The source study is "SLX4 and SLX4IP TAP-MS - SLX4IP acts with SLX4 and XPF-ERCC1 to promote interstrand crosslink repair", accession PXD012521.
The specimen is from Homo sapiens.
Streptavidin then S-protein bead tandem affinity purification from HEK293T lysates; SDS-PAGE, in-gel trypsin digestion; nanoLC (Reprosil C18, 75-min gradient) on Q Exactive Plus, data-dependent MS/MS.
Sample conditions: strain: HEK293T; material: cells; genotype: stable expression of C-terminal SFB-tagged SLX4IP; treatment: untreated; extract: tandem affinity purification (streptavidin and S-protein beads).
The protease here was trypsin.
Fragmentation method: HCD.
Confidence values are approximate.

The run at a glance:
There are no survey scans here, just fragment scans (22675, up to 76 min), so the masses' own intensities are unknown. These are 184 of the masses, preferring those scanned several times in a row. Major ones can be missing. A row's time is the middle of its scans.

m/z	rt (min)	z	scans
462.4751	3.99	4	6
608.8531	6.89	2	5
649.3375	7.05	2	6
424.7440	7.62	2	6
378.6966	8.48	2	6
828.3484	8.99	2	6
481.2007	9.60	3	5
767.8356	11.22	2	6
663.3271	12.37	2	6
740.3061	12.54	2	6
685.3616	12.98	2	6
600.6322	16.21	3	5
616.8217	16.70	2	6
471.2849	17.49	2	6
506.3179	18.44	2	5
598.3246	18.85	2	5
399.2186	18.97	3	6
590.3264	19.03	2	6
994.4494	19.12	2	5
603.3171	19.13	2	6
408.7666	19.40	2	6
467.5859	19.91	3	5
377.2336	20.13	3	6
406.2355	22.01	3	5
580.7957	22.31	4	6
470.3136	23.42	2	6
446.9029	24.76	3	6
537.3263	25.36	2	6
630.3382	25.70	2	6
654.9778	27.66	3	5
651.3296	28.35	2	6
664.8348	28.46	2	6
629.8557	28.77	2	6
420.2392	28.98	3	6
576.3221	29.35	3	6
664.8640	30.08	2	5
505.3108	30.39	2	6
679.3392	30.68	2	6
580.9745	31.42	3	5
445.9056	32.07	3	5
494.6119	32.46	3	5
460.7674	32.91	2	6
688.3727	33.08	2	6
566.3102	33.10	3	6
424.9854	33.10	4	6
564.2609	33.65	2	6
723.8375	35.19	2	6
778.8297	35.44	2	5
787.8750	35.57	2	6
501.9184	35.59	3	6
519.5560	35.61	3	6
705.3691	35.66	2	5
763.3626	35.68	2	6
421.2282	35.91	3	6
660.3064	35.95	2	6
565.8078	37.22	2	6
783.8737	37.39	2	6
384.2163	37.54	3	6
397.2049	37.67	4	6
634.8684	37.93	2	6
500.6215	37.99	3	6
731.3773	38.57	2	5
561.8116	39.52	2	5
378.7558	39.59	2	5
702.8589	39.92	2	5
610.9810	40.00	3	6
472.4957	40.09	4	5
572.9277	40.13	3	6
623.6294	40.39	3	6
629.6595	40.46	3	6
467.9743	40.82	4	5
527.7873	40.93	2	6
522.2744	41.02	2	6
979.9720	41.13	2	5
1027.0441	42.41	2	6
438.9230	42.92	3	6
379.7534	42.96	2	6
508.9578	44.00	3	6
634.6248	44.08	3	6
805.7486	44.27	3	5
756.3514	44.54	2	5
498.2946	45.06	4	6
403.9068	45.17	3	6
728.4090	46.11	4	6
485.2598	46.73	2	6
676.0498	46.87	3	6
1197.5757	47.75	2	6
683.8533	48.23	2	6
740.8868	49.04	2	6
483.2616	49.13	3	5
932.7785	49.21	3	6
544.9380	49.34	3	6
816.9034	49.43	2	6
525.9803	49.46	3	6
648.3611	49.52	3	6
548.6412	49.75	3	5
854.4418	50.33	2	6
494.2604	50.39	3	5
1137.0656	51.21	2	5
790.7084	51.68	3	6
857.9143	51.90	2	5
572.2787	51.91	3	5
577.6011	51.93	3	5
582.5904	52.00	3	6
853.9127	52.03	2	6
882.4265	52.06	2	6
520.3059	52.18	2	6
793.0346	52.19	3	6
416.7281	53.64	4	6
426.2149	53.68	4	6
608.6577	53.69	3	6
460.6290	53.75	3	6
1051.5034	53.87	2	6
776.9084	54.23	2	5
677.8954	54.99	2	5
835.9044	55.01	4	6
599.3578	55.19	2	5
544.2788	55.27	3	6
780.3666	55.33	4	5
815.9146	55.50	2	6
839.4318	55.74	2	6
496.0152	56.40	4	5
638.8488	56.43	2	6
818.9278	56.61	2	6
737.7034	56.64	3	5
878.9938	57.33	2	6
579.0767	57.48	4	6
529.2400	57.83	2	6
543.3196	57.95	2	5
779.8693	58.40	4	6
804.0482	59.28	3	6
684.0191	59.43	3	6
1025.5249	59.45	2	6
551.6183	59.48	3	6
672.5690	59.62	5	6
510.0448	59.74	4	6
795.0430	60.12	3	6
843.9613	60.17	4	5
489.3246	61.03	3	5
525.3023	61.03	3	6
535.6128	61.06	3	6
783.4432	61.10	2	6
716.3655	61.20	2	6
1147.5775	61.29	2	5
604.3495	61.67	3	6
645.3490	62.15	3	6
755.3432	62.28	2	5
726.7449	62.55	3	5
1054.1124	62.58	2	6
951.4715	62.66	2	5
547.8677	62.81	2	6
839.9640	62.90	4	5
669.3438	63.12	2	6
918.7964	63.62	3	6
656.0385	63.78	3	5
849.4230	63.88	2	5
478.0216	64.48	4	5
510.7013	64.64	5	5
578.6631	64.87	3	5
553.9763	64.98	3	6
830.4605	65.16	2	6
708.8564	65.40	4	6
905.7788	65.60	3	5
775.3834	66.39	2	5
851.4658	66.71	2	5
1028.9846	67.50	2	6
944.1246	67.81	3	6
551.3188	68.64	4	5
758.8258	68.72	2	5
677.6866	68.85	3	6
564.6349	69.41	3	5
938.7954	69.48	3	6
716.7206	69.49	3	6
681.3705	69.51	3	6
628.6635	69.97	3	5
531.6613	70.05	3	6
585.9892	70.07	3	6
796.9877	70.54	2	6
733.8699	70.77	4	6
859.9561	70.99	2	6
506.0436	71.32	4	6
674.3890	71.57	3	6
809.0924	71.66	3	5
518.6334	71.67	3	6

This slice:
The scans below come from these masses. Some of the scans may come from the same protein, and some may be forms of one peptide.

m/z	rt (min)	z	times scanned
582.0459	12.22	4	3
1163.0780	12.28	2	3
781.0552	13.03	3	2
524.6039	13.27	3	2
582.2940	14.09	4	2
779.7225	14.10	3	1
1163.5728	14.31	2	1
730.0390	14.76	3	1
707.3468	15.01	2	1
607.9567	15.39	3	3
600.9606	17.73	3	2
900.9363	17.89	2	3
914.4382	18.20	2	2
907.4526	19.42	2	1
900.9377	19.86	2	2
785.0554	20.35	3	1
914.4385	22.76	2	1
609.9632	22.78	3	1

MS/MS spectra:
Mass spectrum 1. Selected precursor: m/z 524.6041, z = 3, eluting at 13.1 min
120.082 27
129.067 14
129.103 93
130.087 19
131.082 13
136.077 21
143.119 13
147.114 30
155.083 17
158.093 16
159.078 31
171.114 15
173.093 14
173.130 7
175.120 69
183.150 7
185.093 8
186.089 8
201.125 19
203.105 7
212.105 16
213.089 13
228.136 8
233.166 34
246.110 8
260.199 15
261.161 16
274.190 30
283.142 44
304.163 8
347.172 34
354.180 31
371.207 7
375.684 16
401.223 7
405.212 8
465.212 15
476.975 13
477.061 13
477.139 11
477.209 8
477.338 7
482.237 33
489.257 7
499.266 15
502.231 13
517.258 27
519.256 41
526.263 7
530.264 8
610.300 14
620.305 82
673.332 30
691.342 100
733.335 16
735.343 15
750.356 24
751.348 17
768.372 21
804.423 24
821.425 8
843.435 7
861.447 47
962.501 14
Potential peptides: {"PGQAQQTGLATNTER": "almost certain"}
Assigned peaks: 131.082 internal-TG-CO, 143.119 internal-GL-CO, 155.083 b2, 158.093 y1-NH3, 159.078 internal-TG, 171.114 internal-GL, 173.093 internal-AT, 175.120 y1, 186.089 internal-GQ, 283.142 b3, 304.163 y2, 354.180 b4, 405.212 y3, 465.212 b5-NH3, 482.237 b5, 502.231 y4-NH3, 519.256 y4, 610.300 b6, 620.305 y5, 673.332 y6-H2O, 691.342 y6, 750.356 b8-H2O, 751.348 b8-NH3, 768.372 b8, 804.423 y7, 843.435 y8-H2O, 861.447 y8, 962.501 y9

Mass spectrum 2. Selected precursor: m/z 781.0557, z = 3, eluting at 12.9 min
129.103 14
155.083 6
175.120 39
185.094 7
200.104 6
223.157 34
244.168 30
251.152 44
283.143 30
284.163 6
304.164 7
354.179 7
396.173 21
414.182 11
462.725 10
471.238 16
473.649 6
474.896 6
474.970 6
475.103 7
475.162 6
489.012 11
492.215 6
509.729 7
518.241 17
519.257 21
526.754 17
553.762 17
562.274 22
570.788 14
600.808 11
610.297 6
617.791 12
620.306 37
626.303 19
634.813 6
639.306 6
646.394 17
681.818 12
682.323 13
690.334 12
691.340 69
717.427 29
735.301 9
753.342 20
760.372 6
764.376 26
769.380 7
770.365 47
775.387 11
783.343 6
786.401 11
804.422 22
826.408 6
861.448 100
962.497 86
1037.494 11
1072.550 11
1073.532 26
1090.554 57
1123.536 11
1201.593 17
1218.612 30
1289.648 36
Relative to scan 1, the neutral mass is about 769.35 Da heavier. Recurring here: scan 1's y1, y2, y4, y5, y6, y7, y8 and y9. Moved by the same mass: that scan's b4 to 1123.536 (b10 here).
Potential peptides: {"HLM[+31.9898]KNNPGQAQQTGLATNTER": "highly likely"}
Assigned peaks: 155.083 internal-PG, 175.120 y1, 200.104 internal-QA, 223.157 a2, 251.152 b2, 283.143 internal-PGQ, 304.164 y2, 354.179 internal-PGQA, 396.173 b3-H2O, 414.182 b3, 462.725 b8(2+), 518.241 b9-NH3(2+), 519.257 y4, 526.754 b9(2+), 553.762 b10-NH3(2+), 562.274 b10(2+), 600.808 y11-H2O(2+), 610.297 internal-PGQAQQ, 617.791 b11-NH3(2+), 620.306 y5, 626.303 b11(2+), 681.818 b12-NH3(2+), 682.323 b12-NH3(2+) 13C, 690.334 b12(2+), 691.340 y6, 753.342 b6-NH3, 760.372 b14-H2O(2+), 770.365 b6, 775.387 precursor-NH3(3+), 786.401 y15(2+), 804.422 y7, 861.448 y8, 962.497 y9, 1037.494 y19-NH3(2+), 1072.550 y10-H2O, 1073.532 y10-NH3, 1090.554 y10, 1123.536 b10, 1201.593 y11-NH3, 1218.612 y11, 1289.648 y12

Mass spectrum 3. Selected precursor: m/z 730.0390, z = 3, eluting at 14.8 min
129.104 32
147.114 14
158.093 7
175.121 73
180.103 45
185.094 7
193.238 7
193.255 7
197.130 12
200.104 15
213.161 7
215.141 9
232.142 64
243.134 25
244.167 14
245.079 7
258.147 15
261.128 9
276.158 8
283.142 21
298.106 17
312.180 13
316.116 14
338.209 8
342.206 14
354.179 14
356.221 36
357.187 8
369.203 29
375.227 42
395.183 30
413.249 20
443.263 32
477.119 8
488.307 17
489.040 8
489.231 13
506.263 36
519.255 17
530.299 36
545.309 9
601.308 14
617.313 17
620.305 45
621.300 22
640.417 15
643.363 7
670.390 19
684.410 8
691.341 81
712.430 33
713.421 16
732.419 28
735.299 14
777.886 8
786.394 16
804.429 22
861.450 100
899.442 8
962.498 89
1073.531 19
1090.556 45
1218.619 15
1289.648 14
Against scan 1, the neutral mass is about 616.30 Da heavier. Shared peaks include that scan's y1, y4, y5, y6, y7, y8 and y9. Moved by the same mass: that scan's b3 to 899.442 (b8 here).
Potential peptides: {"LM[+15.9949]KNNPGQAQQTGLATNTER": "almost certain"}
Assigned peaks: 158.093 y1-NH3, 175.121 y1, 197.130 b2-CH4SO, 200.104 internal-QA, 243.134 b4-H2O(2+), 261.128 b2, 283.142 internal-PGQ, 354.179 internal-PGQA, 519.255 y4, 617.313 b5, 620.305 y5, 691.341 y6, 777.886 y15-NH3(2+), 786.394 y15(2+), 804.429 y7, 861.450 y8, 899.442 b8, 962.498 y9, 1073.531 y10-NH3, 1090.556 y10, 1218.619 y11, 1289.648 y12

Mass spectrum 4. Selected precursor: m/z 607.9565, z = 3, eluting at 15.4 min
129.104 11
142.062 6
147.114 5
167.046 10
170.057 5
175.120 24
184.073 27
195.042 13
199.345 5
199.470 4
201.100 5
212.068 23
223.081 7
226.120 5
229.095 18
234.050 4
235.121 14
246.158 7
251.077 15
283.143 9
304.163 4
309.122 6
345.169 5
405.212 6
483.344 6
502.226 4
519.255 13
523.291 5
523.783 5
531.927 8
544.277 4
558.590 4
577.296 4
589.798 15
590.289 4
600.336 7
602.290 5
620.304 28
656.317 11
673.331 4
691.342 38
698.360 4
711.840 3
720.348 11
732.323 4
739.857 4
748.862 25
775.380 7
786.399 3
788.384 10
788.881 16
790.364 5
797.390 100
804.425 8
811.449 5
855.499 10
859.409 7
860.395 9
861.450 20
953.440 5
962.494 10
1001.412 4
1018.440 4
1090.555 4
Potential peptides: unidentified

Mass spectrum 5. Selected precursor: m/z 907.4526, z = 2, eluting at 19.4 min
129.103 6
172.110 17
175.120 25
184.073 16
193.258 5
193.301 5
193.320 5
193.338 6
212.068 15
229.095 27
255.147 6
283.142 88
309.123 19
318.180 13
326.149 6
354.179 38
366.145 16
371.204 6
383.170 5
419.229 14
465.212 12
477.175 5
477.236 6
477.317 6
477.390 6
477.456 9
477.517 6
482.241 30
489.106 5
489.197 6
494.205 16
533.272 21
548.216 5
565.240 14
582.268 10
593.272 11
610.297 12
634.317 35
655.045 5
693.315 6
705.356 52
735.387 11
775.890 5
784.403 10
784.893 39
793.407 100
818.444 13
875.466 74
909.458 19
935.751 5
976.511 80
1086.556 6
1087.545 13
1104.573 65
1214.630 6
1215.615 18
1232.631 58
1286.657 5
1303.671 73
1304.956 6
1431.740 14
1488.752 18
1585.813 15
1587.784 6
Potential peptides: {"NNPGQAQQTGLATNTE[+14.0157]R": "highly likely"}
Assigned peaks: 175.120 y1, 212.068 b2-NH3, 229.095 b2, 283.142 internal-PGQ, 309.123 b3-NH3, 318.180 y2, 326.149 b3, 354.179 internal-PGQA, 366.145 b4-NH3, 383.170 b4, 419.229 y3, 482.241 internal-PGQAQ, 494.205 b5-NH3, 533.272 y4, 565.240 b6-NH3, 582.268 b6, 610.297 internal-PGQAQQ, 634.317 y5, 705.356 y6, 784.403 y15-H2O(2+), 784.893 y15-NH3(2+), 793.407 y15(2+), 818.444 y7, 875.466 y8, 976.511 y9, 1086.556 y10-H2O, 1087.545 y10-NH3, 1104.573 y10, 1214.630 y11-H2O, 1215.615 y11-NH3, 1232.631 y11, 1303.671 y12, 1431.740 y13, 1488.752 y14, 1585.813 y15

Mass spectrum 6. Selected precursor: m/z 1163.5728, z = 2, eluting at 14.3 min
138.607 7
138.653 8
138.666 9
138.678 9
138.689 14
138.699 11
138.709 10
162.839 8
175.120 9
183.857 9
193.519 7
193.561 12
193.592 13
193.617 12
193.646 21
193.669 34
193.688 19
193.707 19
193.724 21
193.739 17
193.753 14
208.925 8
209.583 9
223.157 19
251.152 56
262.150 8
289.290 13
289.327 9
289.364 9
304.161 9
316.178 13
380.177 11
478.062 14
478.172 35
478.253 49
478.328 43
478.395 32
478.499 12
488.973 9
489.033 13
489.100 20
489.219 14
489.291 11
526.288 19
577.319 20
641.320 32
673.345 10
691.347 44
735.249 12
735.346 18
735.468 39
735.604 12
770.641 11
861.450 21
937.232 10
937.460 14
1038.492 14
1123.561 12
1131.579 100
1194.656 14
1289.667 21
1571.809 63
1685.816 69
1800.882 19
Against scan 3, the neutral mass is about 138.04 Da heavier. Recurring here: that scan's y1, y6, y8 and y12.
Potential peptides: {"HLM[+15.9949]KN[+0.9840]NPGQAQQTGLATNTER": "more likely than not"}
Assigned peaks: 175.120 y1, 223.157 a2, 251.152 b2, 304.161 y2, 380.177 b3-H2O, 526.288 b4, 641.320 b5, 673.345 y6-H2O, 691.347 y6, 861.450 y8, 1038.492 y19(2+), 1131.579 precursor-CH4SO(2+), 1289.667 y12, 1571.809 y15, 1685.816 y16, 1800.882 y17

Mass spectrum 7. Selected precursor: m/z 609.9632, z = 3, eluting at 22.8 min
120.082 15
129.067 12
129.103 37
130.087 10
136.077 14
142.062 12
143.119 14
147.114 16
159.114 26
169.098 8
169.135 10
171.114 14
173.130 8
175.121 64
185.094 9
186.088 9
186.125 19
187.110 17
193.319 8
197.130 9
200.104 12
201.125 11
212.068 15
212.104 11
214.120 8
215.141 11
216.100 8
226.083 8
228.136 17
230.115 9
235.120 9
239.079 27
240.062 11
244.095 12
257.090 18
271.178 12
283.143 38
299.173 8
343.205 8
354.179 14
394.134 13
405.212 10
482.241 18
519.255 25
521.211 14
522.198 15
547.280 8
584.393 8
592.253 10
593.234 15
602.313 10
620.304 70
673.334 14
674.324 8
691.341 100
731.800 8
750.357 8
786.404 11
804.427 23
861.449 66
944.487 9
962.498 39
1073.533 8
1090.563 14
Compared with scan 1, this peptide measures about 256.08 Da heavier. The peaks in common include that scan's y1, y3, y4, y5, y6, y7, y8 and y9.
Potential peptides: {"[+27.9949]-NNPGQAQQTGLATNTER": "more likely than not"}
Assigned peaks: 143.119 internal-GL-CO, 171.114 internal-GL, 175.121 y1, 186.088 internal-GQ, 200.104 internal-QA, 212.104 internal-NP, 216.100 internal-TN, 230.115 internal-QT, 239.079 b2-H2O, 240.062 b2-NH3, 257.090 b2, 283.143 internal-PGQ, 354.179 internal-PGQA, 405.212 y3, 482.241 internal-PGQAQ, 519.255 y4, 521.211 b5-H2O, 522.198 b5-NH3, 592.253 b6-H2O, 593.234 b6-NH3, 620.304 y5, 673.334 y6-H2O, 691.341 y6, 786.404 y15(2+), 804.427 y7, 861.449 y8, 944.487 y9-H2O, 962.498 y9, 1073.533 y10-NH3, 1090.563 y10

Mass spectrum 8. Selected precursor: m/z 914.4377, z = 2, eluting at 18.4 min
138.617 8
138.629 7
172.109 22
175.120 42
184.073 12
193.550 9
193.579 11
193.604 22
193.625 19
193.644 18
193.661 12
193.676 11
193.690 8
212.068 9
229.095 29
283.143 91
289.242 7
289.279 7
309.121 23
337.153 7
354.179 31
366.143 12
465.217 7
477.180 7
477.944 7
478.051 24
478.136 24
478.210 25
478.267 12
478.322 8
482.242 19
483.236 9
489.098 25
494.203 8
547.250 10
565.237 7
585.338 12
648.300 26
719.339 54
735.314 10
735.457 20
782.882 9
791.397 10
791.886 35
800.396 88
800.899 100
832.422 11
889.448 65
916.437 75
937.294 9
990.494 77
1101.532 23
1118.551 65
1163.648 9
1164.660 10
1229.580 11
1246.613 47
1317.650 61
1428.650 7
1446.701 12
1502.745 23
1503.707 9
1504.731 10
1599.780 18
Against scan 5, this peptide measures about 13.97 Da heavier. The peaks in common include scan 5's b2 and y1. Shifted by that mass: scan 5's y4 to 547.250, y5 to 648.300, y6 to 719.339, y7 to 832.422, y8 to 889.448.
Potential peptides: {"NNPGQAQQTGLATNT[+27.9949]ER": "more likely than not", "NNPGQAQQTGLAT[+27.9949]NTER": "less likely"}
Same sequence; the site is what is uncertain.
Assigned peaks for the leading candidate: 175.120 y1, 212.068 b2-NH3, 229.095 b2, 283.143 internal-PGQ, 309.121 b3-NH3, 354.179 internal-PGQA, 366.143 b4-NH3, 482.242 internal-PGQAQ, 494.203 b5-NH3, 547.250 y4, 565.237 b6-NH3, 648.300 y5, 719.339 y6, 791.397 y15-H2O(2+), 791.886 y15-NH3(2+), 800.396 y15(2+), 800.899 y15(2+) 13C, 832.422 y7, 889.448 y8, 990.494 y9, 1101.532 y10-NH3, 1118.551 y10, 1229.580 y11-NH3, 1246.613 y11, 1317.650 y12, 1599.780 y15

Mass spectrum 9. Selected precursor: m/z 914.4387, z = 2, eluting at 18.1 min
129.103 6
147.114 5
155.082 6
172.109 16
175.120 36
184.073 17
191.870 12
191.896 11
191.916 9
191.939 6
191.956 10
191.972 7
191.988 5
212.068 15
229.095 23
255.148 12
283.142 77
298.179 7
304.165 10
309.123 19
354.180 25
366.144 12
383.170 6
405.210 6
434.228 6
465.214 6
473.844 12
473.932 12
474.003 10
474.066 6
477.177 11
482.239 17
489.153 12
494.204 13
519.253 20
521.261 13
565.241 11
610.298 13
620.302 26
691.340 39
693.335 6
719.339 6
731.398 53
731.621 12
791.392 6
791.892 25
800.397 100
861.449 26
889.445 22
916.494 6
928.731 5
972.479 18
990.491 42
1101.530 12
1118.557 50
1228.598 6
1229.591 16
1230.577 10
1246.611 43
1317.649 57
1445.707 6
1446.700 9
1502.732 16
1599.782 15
Compared with scan 5, this peptide measures about 13.97 Da heavier. The peaks in common include that scan's b2, b4 and y1. Shifted by that mass: scan 5's y9 to 990.491, y10 to 1118.557, y11 to 1246.611, y12 to 1317.649, y13 to 1445.707.
Potential peptides: {"NNPGQAQQT[+27.9949]GLATNTER": "highly likely"}
Assigned peaks: 155.082 internal-PG, 175.120 y1, 212.068 b2-NH3, 229.095 b2, 283.142 internal-PGQ, 304.165 y2, 309.123 b3-NH3, 354.180 internal-PGQA, 366.144 b4-NH3, 383.170 b4, 405.210 y3, 482.239 internal-PGQAQ, 494.204 b5-NH3, 519.253 y4, 565.241 b6-NH3, 610.298 internal-PGQAQQ, 620.302 y5, 691.340 y6, 791.392 y15-H2O(2+), 800.397 y15(2+), 861.449 y8, 972.479 y9-H2O, 990.491 y9, 1101.530 y10-NH3, 1118.557 y10, 1228.598 y11-H2O, 1229.591 y11-NH3, 1246.611 y11, 1317.649 y12, 1445.707 y13, 1446.700 y13 13C, 1502.732 y14, 1599.782 y15

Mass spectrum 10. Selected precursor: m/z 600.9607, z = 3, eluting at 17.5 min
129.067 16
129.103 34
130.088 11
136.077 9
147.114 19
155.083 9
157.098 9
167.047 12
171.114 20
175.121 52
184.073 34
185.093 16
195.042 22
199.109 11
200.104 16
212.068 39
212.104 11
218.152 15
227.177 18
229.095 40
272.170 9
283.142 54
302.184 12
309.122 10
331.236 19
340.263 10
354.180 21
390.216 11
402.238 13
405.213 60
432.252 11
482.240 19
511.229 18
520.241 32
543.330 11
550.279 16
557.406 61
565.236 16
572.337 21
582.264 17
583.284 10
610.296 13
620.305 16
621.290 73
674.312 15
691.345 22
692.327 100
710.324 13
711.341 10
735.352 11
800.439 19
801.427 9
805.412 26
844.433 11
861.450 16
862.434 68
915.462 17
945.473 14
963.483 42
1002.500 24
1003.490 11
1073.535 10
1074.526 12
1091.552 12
Against scan 5, this peptide measures about 13.03 Da lighter. Recurring here: that scan's b2, b6 and y1. Moved by the same mass: that scan's y4 to 520.241, y5 to 621.290, y6 to 692.327, y7 to 805.412, y8 to 862.434.
Potential peptides: {"NNPGQAQQTGLATN[+0.9840]TER": "almost certain"}
Assigned peaks: 155.083 internal-PG, 171.114 internal-GL, 175.121 y1, 200.104 internal-QA, 212.068 b2-NH3, 212.104 internal-NP, 229.095 b2, 283.142 internal-PGQ, 309.122 b3-NH3, 354.180 internal-PGQA, 405.213 y3, 482.240 y9(2+), 511.229 b5, 520.241 y4, 565.236 b6-NH3, 582.264 b6, 610.296 internal-PGQAQQ, 621.290 y5, 674.312 y6-H2O, 692.327 y6, 710.324 b7, 805.412 y7, 862.434 y8, 945.473 y9-H2O, 963.483 y9, 1073.535 y10-H2O, 1091.552 y10

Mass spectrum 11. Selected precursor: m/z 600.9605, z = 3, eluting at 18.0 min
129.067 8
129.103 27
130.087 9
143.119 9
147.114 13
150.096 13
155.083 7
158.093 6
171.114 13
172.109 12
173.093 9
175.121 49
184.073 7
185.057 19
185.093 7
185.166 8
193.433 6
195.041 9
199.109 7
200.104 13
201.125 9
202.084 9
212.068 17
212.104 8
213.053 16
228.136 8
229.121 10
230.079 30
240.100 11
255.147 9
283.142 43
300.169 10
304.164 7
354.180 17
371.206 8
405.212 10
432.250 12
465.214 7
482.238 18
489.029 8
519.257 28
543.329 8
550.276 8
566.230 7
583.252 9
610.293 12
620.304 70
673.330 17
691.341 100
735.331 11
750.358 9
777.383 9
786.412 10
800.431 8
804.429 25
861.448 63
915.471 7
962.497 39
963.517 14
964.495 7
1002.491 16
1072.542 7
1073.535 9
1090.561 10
Compared with scan 9, this peptide measures about 27.00 Da lighter. The peaks in common include scan 9's y1, y2, y3, y4, y5, y6 and y8.
Potential peptides: {"NN[+0.9840]PGQAQQTGLATNTER": "about even", "N[+0.9840]NPGQAQQTGLATNTER": "about even"}
Same sequence; the site is what is uncertain.
Assigned peaks for the leading candidate: 143.119 internal-GL-CO, 155.083 internal-PG, 158.093 y1-NH3, 171.114 internal-GL, 172.109 internal-QA-CO, 173.093 internal-AT, 175.121 y1, 200.104 internal-QA, 202.084 a2, 212.068 b2-H2O, 213.053 b2-NH3, 230.079 b2, 283.142 internal-PGQ, 304.164 y2, 354.180 internal-PGQA, 405.212 y3, 482.238 internal-PGQAQ, 519.257 y4, 566.230 b6-NH3, 583.252 b6, 620.304 y5, 673.330 y6-H2O, 691.341 y6, 786.412 y7-H2O, 804.429 y7, 861.448 y8, 962.497 y9, 1072.542 y10-H2O, 1073.535 y10-NH3, 1090.561 y10

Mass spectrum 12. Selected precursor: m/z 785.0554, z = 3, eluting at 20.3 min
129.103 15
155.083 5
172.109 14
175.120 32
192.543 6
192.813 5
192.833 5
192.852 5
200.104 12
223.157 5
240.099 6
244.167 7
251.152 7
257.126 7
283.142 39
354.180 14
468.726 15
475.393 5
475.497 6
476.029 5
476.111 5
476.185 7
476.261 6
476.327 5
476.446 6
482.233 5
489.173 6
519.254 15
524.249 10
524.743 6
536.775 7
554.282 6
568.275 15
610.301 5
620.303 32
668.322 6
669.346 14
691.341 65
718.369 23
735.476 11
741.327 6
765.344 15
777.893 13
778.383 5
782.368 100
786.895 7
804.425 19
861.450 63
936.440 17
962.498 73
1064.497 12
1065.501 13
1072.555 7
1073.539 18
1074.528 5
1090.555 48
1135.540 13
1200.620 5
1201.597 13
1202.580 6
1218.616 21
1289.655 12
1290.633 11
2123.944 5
Relative to scan 3, the neutral mass is about 165.05 Da heavier. The peaks in common include that scan's y5, y6, y7, y8, y9, y10, y11 and y12. Moved by the same mass: that scan's b5 to 782.368 (b6 here), b8 to 1064.497 (b9 here).
Potential peptides: {"HLM[+15.9949]K[+27.9949]NNPGQAQQTGLATNTER": "highly likely"}
Assigned peaks: 155.083 internal-PG, 172.109 internal-QA-CO, 175.120 y1, 200.104 internal-QA, 223.157 a2, 251.152 b2, 257.126 internal-QQ, 283.142 internal-PGQ, 354.180 internal-PGQA, 468.726 b8(2+), 519.254 y4, 536.775 y10-H2O(2+), 554.282 b4, 568.275 b10(2+), 610.301 internal-PGQAQQ, 620.303 y5, 668.322 b5, 691.341 y6, 718.369 b6-CH4SO, 765.344 b6-NH3, 777.893 y15-NH3(2+), 782.368 b6, 804.425 y7, 861.450 y8, 936.440 b8, 962.498 y9, 1064.497 b9, 1065.501 b9 13C, 1072.555 y10-H2O, 1073.539 y10-NH3, 1090.555 y10, 1135.540 b10, 1200.620 y11-H2O, 1201.597 y11-NH3, 1218.616 y11, 1289.655 y12

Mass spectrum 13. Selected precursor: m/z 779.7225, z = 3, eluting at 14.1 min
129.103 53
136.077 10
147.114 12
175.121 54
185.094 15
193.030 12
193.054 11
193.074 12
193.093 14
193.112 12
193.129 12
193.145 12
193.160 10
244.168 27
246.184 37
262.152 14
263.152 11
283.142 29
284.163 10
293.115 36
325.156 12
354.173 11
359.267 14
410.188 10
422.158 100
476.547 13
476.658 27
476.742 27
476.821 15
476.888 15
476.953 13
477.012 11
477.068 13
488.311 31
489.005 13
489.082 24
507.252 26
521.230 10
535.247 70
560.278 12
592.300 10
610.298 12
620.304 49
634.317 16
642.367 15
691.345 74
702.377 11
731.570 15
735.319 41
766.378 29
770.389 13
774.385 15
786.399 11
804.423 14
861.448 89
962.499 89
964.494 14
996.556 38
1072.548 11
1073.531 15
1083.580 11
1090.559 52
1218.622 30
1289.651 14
Compared with scan 12, the neutral mass is about 16.00 Da lighter. Recurring here: scan 12's y5, y6, y7, y8, y9, y10, y11 and y12. Moved by the same mass, divided by the ion's charge: that scan's b6 to 766.378, b10(2+) to 560.278.
Potential peptides: {"[+27.9949]-HLMKNNPGQAQQTGLATNTER": "highly likely"}
Assigned peaks: 175.121 y1, 283.142 internal-PGQ, 410.188 b3, 560.278 b10(2+), 610.298 internal-PGQAQQ, 620.304 y5, 634.317 b5-H2O, 691.345 y6, 766.378 b6, 786.399 y15(2+), 804.423 y7, 861.448 y8, 962.499 y9, 964.494 y18(2+), 1072.548 y10-H2O, 1073.531 y10-NH3, 1090.559 y10, 1218.622 y11, 1289.651 y12

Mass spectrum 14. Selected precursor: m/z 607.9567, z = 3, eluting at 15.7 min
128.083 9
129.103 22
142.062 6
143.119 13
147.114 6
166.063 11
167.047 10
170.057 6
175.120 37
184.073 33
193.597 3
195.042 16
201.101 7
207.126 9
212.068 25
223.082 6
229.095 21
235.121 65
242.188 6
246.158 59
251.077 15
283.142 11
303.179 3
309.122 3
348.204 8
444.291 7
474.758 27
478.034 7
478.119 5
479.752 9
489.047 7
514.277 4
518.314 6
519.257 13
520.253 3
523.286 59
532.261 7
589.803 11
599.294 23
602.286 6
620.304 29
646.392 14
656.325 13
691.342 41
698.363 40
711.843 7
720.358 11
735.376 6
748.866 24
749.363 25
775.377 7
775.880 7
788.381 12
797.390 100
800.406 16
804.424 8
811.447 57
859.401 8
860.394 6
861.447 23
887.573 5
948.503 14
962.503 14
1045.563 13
Potential peptides: unknown

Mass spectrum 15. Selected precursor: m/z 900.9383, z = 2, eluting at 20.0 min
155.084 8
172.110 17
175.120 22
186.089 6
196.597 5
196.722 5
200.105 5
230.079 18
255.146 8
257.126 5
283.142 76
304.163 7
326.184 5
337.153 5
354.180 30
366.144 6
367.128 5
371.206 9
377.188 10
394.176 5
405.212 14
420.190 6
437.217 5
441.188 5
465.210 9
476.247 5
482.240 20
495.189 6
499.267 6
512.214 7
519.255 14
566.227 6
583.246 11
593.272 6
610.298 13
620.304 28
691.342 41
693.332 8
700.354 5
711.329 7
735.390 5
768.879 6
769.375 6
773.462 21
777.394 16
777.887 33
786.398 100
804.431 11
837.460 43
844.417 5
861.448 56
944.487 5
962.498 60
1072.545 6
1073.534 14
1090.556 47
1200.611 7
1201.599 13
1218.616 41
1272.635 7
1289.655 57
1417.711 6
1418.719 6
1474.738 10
Relative to scan 9, the neutral mass is about 27.00 Da lighter. Shared peaks include scan 9's y1, y2, y3, y4, y5, y6 and y8.
Potential peptides: {"NN[+0.9840]PGQAQQTGLATNTER": "more likely than not", "N[+0.9840]NPGQAQQTGLATNTER": "less likely"}
Same sequence; the site is what is uncertain.
Assigned peaks for the leading candidate: 155.084 internal-PG, 172.110 internal-QA-CO, 175.120 y1, 186.089 internal-GQ, 200.105 internal-QA, 230.079 b2, 257.126 internal-QQ, 283.142 internal-PGQ, 304.163 y2, 354.180 internal-PGQA, 366.144 b4-H2O, 367.128 b4-NH3, 405.212 y3, 482.240 internal-PGQAQ, 495.189 b5-NH3, 512.214 b5, 519.255 y4, 566.227 b6-NH3, 583.246 b6, 610.298 internal-PGQAQQ, 620.304 y5, 691.342 y6, 700.354 y13-H2O(2+), 777.394 y15-H2O(2+), 777.887 y15-NH3(2+), 786.398 y15(2+), 804.431 y7, 844.417 y8-NH3, 861.448 y8, 944.487 y9-H2O, 962.498 y9, 1072.545 y10-H2O, 1073.534 y10-NH3, 1090.556 y10, 1200.611 y11-H2O, 1201.599 y11-NH3, 1218.616 y11, 1272.635 y12-NH3, 1289.655 y12, 1417.711 y13, 1418.719 y13 13C, 1474.738 y14

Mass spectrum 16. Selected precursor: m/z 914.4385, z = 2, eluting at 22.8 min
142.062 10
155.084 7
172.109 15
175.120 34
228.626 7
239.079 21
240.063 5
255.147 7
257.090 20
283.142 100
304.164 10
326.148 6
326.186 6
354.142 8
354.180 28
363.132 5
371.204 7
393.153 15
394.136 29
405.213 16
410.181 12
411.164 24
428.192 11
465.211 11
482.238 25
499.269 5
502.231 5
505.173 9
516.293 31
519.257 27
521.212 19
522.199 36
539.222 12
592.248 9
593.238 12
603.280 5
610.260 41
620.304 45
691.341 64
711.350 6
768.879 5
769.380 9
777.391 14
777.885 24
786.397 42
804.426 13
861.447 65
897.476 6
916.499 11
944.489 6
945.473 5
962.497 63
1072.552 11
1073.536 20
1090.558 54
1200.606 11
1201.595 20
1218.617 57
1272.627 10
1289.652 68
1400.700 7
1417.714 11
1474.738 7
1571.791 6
Potential peptides: {"[+27.9949]-NNPGQAQQTGLATNTER": "less likely"}
Assigned peaks: 155.084 internal-PG, 175.120 y1, 239.079 b2-H2O, 240.063 b2-NH3, 257.090 b2, 283.142 internal-PGQ, 304.164 y2, 326.148 a3, 354.142 b3, 354.180 internal-PGQA, 393.153 b4-H2O, 394.136 b4-NH3, 405.213 y3, 411.164 b4, 482.238 internal-PGQAQ, 502.231 y4-NH3, 519.257 y4, 521.212 b5-H2O, 522.199 b5-NH3, 539.222 b5, 592.248 b6-H2O, 593.238 b6-NH3, 603.280 y5-NH3, 610.260 b6, 620.304 y5, 691.341 y6, 777.391 y15-H2O(2+), 777.885 y15-NH3(2+), 786.397 y15(2+), 804.426 y7, 861.447 y8, 944.489 y9-H2O, 945.473 y9-NH3, 962.497 y9, 1072.552 y10-H2O, 1073.536 y10-NH3, 1090.558 y10, 1200.606 y11-H2O, 1201.595 y11-NH3, 1218.617 y11, 1272.627 y12-NH3, 1289.652 y12, 1417.714 y13, 1474.738 y14, 1571.791 y15

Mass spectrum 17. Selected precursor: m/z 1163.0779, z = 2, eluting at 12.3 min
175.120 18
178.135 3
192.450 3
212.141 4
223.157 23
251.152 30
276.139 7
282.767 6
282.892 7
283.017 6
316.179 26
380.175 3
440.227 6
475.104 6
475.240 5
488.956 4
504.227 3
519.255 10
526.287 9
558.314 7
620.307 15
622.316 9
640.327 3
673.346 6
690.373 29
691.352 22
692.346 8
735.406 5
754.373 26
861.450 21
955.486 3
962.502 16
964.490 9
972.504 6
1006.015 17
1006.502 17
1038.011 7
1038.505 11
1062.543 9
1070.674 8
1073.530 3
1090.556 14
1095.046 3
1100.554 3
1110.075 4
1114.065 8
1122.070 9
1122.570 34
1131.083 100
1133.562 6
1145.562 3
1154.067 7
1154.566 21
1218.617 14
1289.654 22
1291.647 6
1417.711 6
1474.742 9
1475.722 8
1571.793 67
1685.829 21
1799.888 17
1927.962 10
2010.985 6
Against scan 12, the neutral mass is about 28.00 Da lighter. The peaks in common include scan 12's y4, y5, y6, y8, y9, y10, y11 and y12. Moved by the same mass: scan 12's b4 to 526.287, b5 to 640.327, b6 to 754.373.
Potential peptides: {"HLM[+15.9949]KNNPGQAQQTGLATNTER": "almost certain"}
Assigned peaks: 175.120 y1, 223.157 a2, 251.152 b2, 276.139 internal-M[+15.9949]K, 380.175 b3-H2O, 504.227 internal-M[+15.9949]KNN, 519.255 y4, 526.287 b4, 620.307 y5, 622.316 b5-H2O, 640.327 b5, 690.373 b6-CH4SO, 691.352 y6, 754.373 b6, 861.450 y8, 955.486 y18-H2O(2+), 962.502 y9, 964.490 y18(2+), 972.504 b9-CH4SO, 1006.015 y19-CH4SO(2+), 1038.011 y19(2+), 1038.505 y19(2+) 13C, 1073.530 y10-NH3, 1090.556 y10, 1131.083 precursor-CH4SO(2+), 1154.067 precursor-H2O(2+), 1154.566 precursor-NH3(2+), 1218.617 y11, 1289.654 y12, 1417.711 y13, 1474.742 y14, 1571.793 y15, 1685.829 y16, 1799.888 y17, 1927.962 y18

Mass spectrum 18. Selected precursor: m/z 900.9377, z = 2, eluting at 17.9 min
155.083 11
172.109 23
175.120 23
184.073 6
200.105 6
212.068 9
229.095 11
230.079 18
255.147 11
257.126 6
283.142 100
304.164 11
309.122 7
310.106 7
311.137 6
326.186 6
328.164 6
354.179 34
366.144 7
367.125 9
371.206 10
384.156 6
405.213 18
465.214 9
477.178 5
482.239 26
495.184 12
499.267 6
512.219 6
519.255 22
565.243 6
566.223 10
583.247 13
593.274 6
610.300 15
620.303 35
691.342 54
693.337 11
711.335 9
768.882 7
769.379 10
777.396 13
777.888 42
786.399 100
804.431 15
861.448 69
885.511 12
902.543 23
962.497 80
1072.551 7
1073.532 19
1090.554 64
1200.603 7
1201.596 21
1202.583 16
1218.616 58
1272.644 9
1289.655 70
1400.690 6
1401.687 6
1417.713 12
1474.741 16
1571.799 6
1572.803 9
Relative to scan 9, this peptide measures about 27.00 Da lighter. The peaks in common include that scan's y1, y2, y3, y4, y5, y6 and y8.
Potential peptides: {"NN[+0.9840]PGQAQQTGLATNTER": "more likely than not", "N[+0.9840]NPGQAQQTGLATNTER": "less likely"}
Same sequence; the site is what is uncertain.
Assigned peaks for the leading candidate: 155.083 internal-PG, 172.109 internal-QA-CO, 175.120 y1, 200.105 internal-QA, 212.068 b2-H2O, 230.079 b2, 257.126 internal-QQ, 283.142 internal-PGQ, 304.164 y2, 309.122 b3-H2O, 310.106 b3-NH3, 328.164 internal-QAQ, 354.179 internal-PGQA, 366.144 b4-H2O, 367.125 b4-NH3, 384.156 b4, 405.213 y3, 482.239 internal-PGQAQ, 495.184 b5-NH3, 512.219 b5, 519.255 y4, 565.243 b6-H2O, 566.223 b6-NH3, 583.247 b6, 610.300 internal-PGQAQQ, 620.303 y5, 691.342 y6, 777.396 y15-H2O(2+), 777.888 y15-NH3(2+), 786.399 y15(2+), 804.431 y7, 861.448 y8, 962.497 y9, 1072.551 y10-H2O, 1073.532 y10-NH3, 1090.554 y10, 1200.603 y11-H2O, 1201.596 y11-NH3, 1218.616 y11, 1289.655 y12, 1400.690 y13-NH3, 1401.687 y13-NH3 13C, 1417.713 y13, 1474.741 y14, 1571.799 y15, 1572.803 y15 13C

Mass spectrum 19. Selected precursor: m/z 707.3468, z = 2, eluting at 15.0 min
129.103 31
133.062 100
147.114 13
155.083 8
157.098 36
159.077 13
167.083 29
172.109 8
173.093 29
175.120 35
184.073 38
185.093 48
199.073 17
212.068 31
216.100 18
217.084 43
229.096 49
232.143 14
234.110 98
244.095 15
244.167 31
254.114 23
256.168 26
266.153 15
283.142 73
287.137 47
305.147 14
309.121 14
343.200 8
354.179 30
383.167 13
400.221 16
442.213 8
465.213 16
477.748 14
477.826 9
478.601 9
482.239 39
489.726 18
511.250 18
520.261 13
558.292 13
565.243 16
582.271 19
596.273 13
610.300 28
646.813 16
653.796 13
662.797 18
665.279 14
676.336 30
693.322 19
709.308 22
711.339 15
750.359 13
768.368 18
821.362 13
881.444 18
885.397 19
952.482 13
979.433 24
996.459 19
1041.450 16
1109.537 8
Relative to scan 10, the neutral mass is about 387.18 Da lighter. Recurring here: that scan's b2 and b6. Shifted by that mass: that scan's y4 to 133.062 (y1 here), y5 to 234.110 (y2 here), y6 to 305.147 (y3 here).
Potential peptides: {"NNPGQAQQTGLATN": "almost certain"}
Assigned peaks: 133.062 y1, 212.068 b2-NH3, 216.100 y2-H2O, 217.084 y2-NH3, 229.096 b2, 234.110 y2, 283.142 internal-PGQ, 287.137 y3-H2O, 305.147 y3, 309.121 b3-NH3, 343.200 internal-TGLA, 354.179 internal-PGQA, 383.167 b4, 400.221 y4-H2O, 482.239 internal-PGQAQ, 558.292 y6-H2O, 565.243 b6-NH3, 582.271 b6, 610.300 internal-PGQAQQ, 821.362 b8-NH3, 979.433 b10-NH3, 996.459 b10, 1109.537 b11

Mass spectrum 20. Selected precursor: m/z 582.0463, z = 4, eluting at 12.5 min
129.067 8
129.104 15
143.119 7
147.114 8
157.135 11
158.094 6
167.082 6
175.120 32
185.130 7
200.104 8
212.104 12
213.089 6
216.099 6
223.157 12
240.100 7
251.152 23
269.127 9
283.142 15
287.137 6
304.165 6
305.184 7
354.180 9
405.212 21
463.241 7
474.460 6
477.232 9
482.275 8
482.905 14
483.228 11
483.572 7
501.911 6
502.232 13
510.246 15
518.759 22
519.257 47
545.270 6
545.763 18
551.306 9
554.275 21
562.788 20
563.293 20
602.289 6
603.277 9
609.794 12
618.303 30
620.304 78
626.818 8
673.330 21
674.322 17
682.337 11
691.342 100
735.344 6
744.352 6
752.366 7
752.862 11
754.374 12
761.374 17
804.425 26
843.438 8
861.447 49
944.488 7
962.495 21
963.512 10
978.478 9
The same neutral mass as scan 17, at another charge and at about the same time. Shared peaks include scan 17's b2, b6, y1, y4, y5, y6, y8 and y9.
Potential peptides: {"HLM[+15.9949]KNNPGQAQQTGLATNTER": "almost certain"}
Assigned peaks: 157.135 internal-LA-CO, 158.094 y1-NH3, 175.120 y1, 185.130 internal-LA, 200.104 internal-QA, 212.104 internal-NP, 216.099 internal-TN, 223.157 a2, 251.152 b2, 269.127 internal-NPG, 283.142 internal-PGQ, 287.137 y2-NH3, 304.165 y2, 354.180 internal-PGQA, 405.212 y3, 502.232 y4-NH3, 510.246 b9-NH3(2+), 518.759 b9(2+), 519.257 y4, 545.270 b10-H2O(2+), 545.763 b10-NH3(2+), 554.275 b10(2+), 602.289 y5-H2O, 603.277 y5-NH3, 609.794 b11-NH3(2+), 618.303 b11(2+), 620.304 y5, 673.330 y6-H2O, 674.322 y6-NH3, 682.337 b12(2+), 691.342 y6, 752.366 b14-H2O(2+), 752.862 b14-NH3(2+), 754.374 b6, 761.374 b14(2+), 804.425 y7, 843.438 y8-H2O, 861.447 y8, 944.488 y9-H2O, 962.495 y9

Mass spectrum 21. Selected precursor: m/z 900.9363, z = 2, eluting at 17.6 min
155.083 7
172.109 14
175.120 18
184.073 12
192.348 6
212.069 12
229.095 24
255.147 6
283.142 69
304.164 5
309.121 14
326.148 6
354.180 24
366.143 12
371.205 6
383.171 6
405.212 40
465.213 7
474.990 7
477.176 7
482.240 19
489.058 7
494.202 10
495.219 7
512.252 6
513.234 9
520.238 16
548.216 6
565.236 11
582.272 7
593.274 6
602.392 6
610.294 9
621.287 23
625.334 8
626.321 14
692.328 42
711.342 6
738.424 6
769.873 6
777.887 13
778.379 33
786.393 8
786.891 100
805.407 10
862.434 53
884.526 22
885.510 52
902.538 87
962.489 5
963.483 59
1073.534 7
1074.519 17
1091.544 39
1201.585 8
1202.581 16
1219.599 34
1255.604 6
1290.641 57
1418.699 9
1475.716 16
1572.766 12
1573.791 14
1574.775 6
Same neutral mass as scan 10, at another charge and at about the same time. Recurring here: that scan's y4, y5, y6, y7, y8, y9, y9(2+) and y10.
Potential peptides: {"NNPGQAQQTGLATN[+0.9840]TER": "almost certain"}
Assigned peaks: 155.083 internal-PG, 175.120 y1, 212.069 b2-NH3, 229.095 b2, 283.142 internal-PGQ, 304.164 y2, 309.121 b3-NH3, 326.148 b3, 354.180 internal-PGQA, 366.143 b4-NH3, 383.171 b4, 405.212 y3, 482.240 y9(2+), 494.202 b5-NH3, 520.238 y4, 565.236 b6-NH3, 582.272 b6, 610.294 internal-PGQAQQ, 621.287 y5, 692.328 y6, 777.887 y15-H2O(2+), 778.379 y15-NH3(2+), 786.891 y15(2+), 805.407 y7, 862.434 y8, 963.483 y9, 1073.534 y10-H2O, 1074.519 y10-NH3, 1091.544 y10, 1201.585 y11-H2O, 1202.581 y11-NH3, 1219.599 y11, 1290.641 y12, 1418.699 y13, 1475.716 y14, 1572.766 y15

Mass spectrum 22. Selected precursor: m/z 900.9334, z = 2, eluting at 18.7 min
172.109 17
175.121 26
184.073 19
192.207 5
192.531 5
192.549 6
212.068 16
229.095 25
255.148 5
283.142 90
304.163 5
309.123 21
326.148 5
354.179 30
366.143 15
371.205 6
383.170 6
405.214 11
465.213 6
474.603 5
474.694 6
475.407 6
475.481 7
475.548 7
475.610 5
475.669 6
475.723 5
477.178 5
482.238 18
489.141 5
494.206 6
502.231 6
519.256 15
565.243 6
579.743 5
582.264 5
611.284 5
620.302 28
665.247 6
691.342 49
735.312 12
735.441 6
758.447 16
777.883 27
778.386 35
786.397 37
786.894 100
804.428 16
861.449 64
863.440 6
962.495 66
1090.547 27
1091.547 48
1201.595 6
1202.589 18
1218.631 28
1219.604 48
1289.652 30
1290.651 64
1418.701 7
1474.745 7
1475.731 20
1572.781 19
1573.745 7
The same precursor as scan 21. A modification may sit on another residue here, which would move the fragments between the two sites. The peaks in common include scan 21's y3, y10, y11, y12, y13, y14, y15 and y15(2+).
Potential peptides: {"NNPGQAQQ[+0.9840]TGLATNTER": "highly likely", "NNPGQAQ[+0.9840]QTGLATNTER": "less likely"}
Same sequence; the site is what is uncertain.
Assigned peaks for the leading candidate: 175.121 y1, 212.068 b2-NH3, 229.095 b2, 283.142 internal-PGQ, 304.163 y2, 309.123 b3-NH3, 326.148 b3, 354.179 internal-PGQA, 366.143 b4-NH3, 383.170 b4, 405.214 y3, 482.238 internal-PGQAQ, 494.206 b5-NH3, 502.231 y4-NH3, 519.256 y4, 565.243 b6-NH3, 582.264 b6, 611.284 internal-PGQAQQ[+0.9840], 620.302 y5, 691.342 y6, 777.883 y15-H2O(2+), 778.386 y15-NH3(2+), 786.894 y15(2+), 804.428 y7, 861.449 y8, 962.495 y9, 1091.547 y10, 1201.595 y11-H2O, 1202.589 y11-NH3, 1219.604 y11, 1290.651 y12, 1418.701 y13, 1475.731 y14, 1572.781 y15

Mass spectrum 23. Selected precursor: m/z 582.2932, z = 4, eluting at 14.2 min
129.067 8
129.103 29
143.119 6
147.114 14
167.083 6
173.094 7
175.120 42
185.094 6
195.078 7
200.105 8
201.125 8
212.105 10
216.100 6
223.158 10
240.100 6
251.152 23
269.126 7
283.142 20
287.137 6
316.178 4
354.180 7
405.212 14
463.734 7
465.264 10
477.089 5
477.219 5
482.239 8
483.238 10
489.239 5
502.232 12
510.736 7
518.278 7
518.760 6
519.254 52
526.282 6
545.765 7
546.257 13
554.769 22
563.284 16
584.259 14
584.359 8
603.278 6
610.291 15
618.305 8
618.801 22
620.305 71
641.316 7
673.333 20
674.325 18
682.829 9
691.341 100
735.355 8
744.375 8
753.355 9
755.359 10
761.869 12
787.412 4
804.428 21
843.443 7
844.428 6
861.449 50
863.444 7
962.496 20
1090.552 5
Relative to scan 20, the neutral mass is about 0.99 Da heavier. Recurring here: that scan's y1, y3, y4, y5, y6, y7, y8 and y9. Shifted by that mass, divided by the ion's charge: scan 20's b6 to 755.359, b10(2+) to 554.769, b11(2+) to 618.801, b12(2+) to 682.829, b14(2+) to 761.869.
Potential peptides: {"HLM[+15.9949]KN[+0.9840]NPGQAQQTGLATNTER": "more likely than not", "HLM[+15.9949]KNN[+0.9840]PGQAQQTGLATNTER": "less likely"}
Same sequence; the site is what is uncertain.
Assigned peaks for the leading candidate: 173.094 internal-AT, 175.120 y1, 200.105 internal-QA, 212.105 internal-NP, 216.100 internal-TN, 223.158 a2, 251.152 b2, 269.126 internal-NPG, 283.142 internal-PGQ, 287.137 y2-NH3, 354.180 internal-PGQA, 405.212 y3, 482.239 internal-PGQAQ, 489.239 b13(3+), 502.232 y4-NH3, 510.736 b9-NH3(2+), 519.254 y4, 526.282 b4, 545.765 b10-H2O(2+), 546.257 b10-NH3(2+), 554.769 b10(2+), 603.278 y5-NH3, 610.291 b11-NH3(2+), 618.801 b11(2+), 620.305 y5, 641.316 b5, 673.333 y6-H2O, 674.325 y6-NH3, 682.829 b12(2+), 691.341 y6, 753.355 b14-NH3(2+), 755.359 b6, 761.869 b14(2+), 804.428 y7, 843.443 y8-H2O, 844.428 y8-NH3, 861.449 y8, 962.496 y9, 1090.552 y10

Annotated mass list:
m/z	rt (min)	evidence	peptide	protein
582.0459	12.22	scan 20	HLM[+15.9949]KNNPGQAQQTGLATNTER	SLX4IP
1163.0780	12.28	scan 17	HLM[+15.9949]KNNPGQAQQTGLATNTER	SLX4IP
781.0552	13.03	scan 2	HLM[+31.9898]KNNPGQAQQTGLATNTER	SLX4IP
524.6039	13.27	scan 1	PGQAQQTGLATNTER	SLX4IP
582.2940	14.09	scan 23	HLM[+15.9949]KN[+0.9840]NPGQAQQTGLATNTER (site uncertain)	SLX4IP
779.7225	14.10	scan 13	[+27.9949]-HLMKNNPGQAQQTGLATNTER	SLX4IP
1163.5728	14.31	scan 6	HLM[+15.9949]KN[+0.9840]NPGQAQQTGLATNTER (uncertain)	SLX4IP, if the peptide is right
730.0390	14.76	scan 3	LM[+15.9949]KNNPGQAQQTGLATNTER	SLX4IP
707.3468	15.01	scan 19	NNPGQAQQTGLATN	SLX4IP
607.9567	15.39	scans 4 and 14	no label	-
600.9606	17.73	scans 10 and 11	NNPGQAQQTGLATN[+0.9840]TER	SLX4IP
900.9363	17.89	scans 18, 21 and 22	NNPGQAQQTGLATN[+0.9840]TER	SLX4IP
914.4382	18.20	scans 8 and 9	NNPGQAQQT[+27.9949]GLATNTER	SLX4IP
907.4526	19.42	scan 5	NNPGQAQQTGLATNTE[+14.0157]R	SLX4IP
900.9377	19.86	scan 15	NN[+0.9840]PGQAQQTGLATNTER (site uncertain)	SLX4IP
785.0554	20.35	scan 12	HLM[+15.9949]K[+27.9949]NNPGQAQQTGLATNTER	SLX4IP
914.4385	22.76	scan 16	[+27.9949]-NNPGQAQQTGLATNTER (only a guess)	SLX4IP, if the peptide is right
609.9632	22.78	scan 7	[+27.9949]-NNPGQAQQTGLATNTER (uncertain)	SLX4IP, if the peptide is right

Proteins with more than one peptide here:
- Scans 1, 2, 3, 5, 8, 9, 10, 11, 12, 13, 15, 17, 18, 19, 20, 21, 22 and 23: 5 peptides of Protein SLX4IP (SLX4IP, Q5VYV7). These scans cover residues 369-389 of its 408 residues. Scans 6, 7 and 16 may belong here too.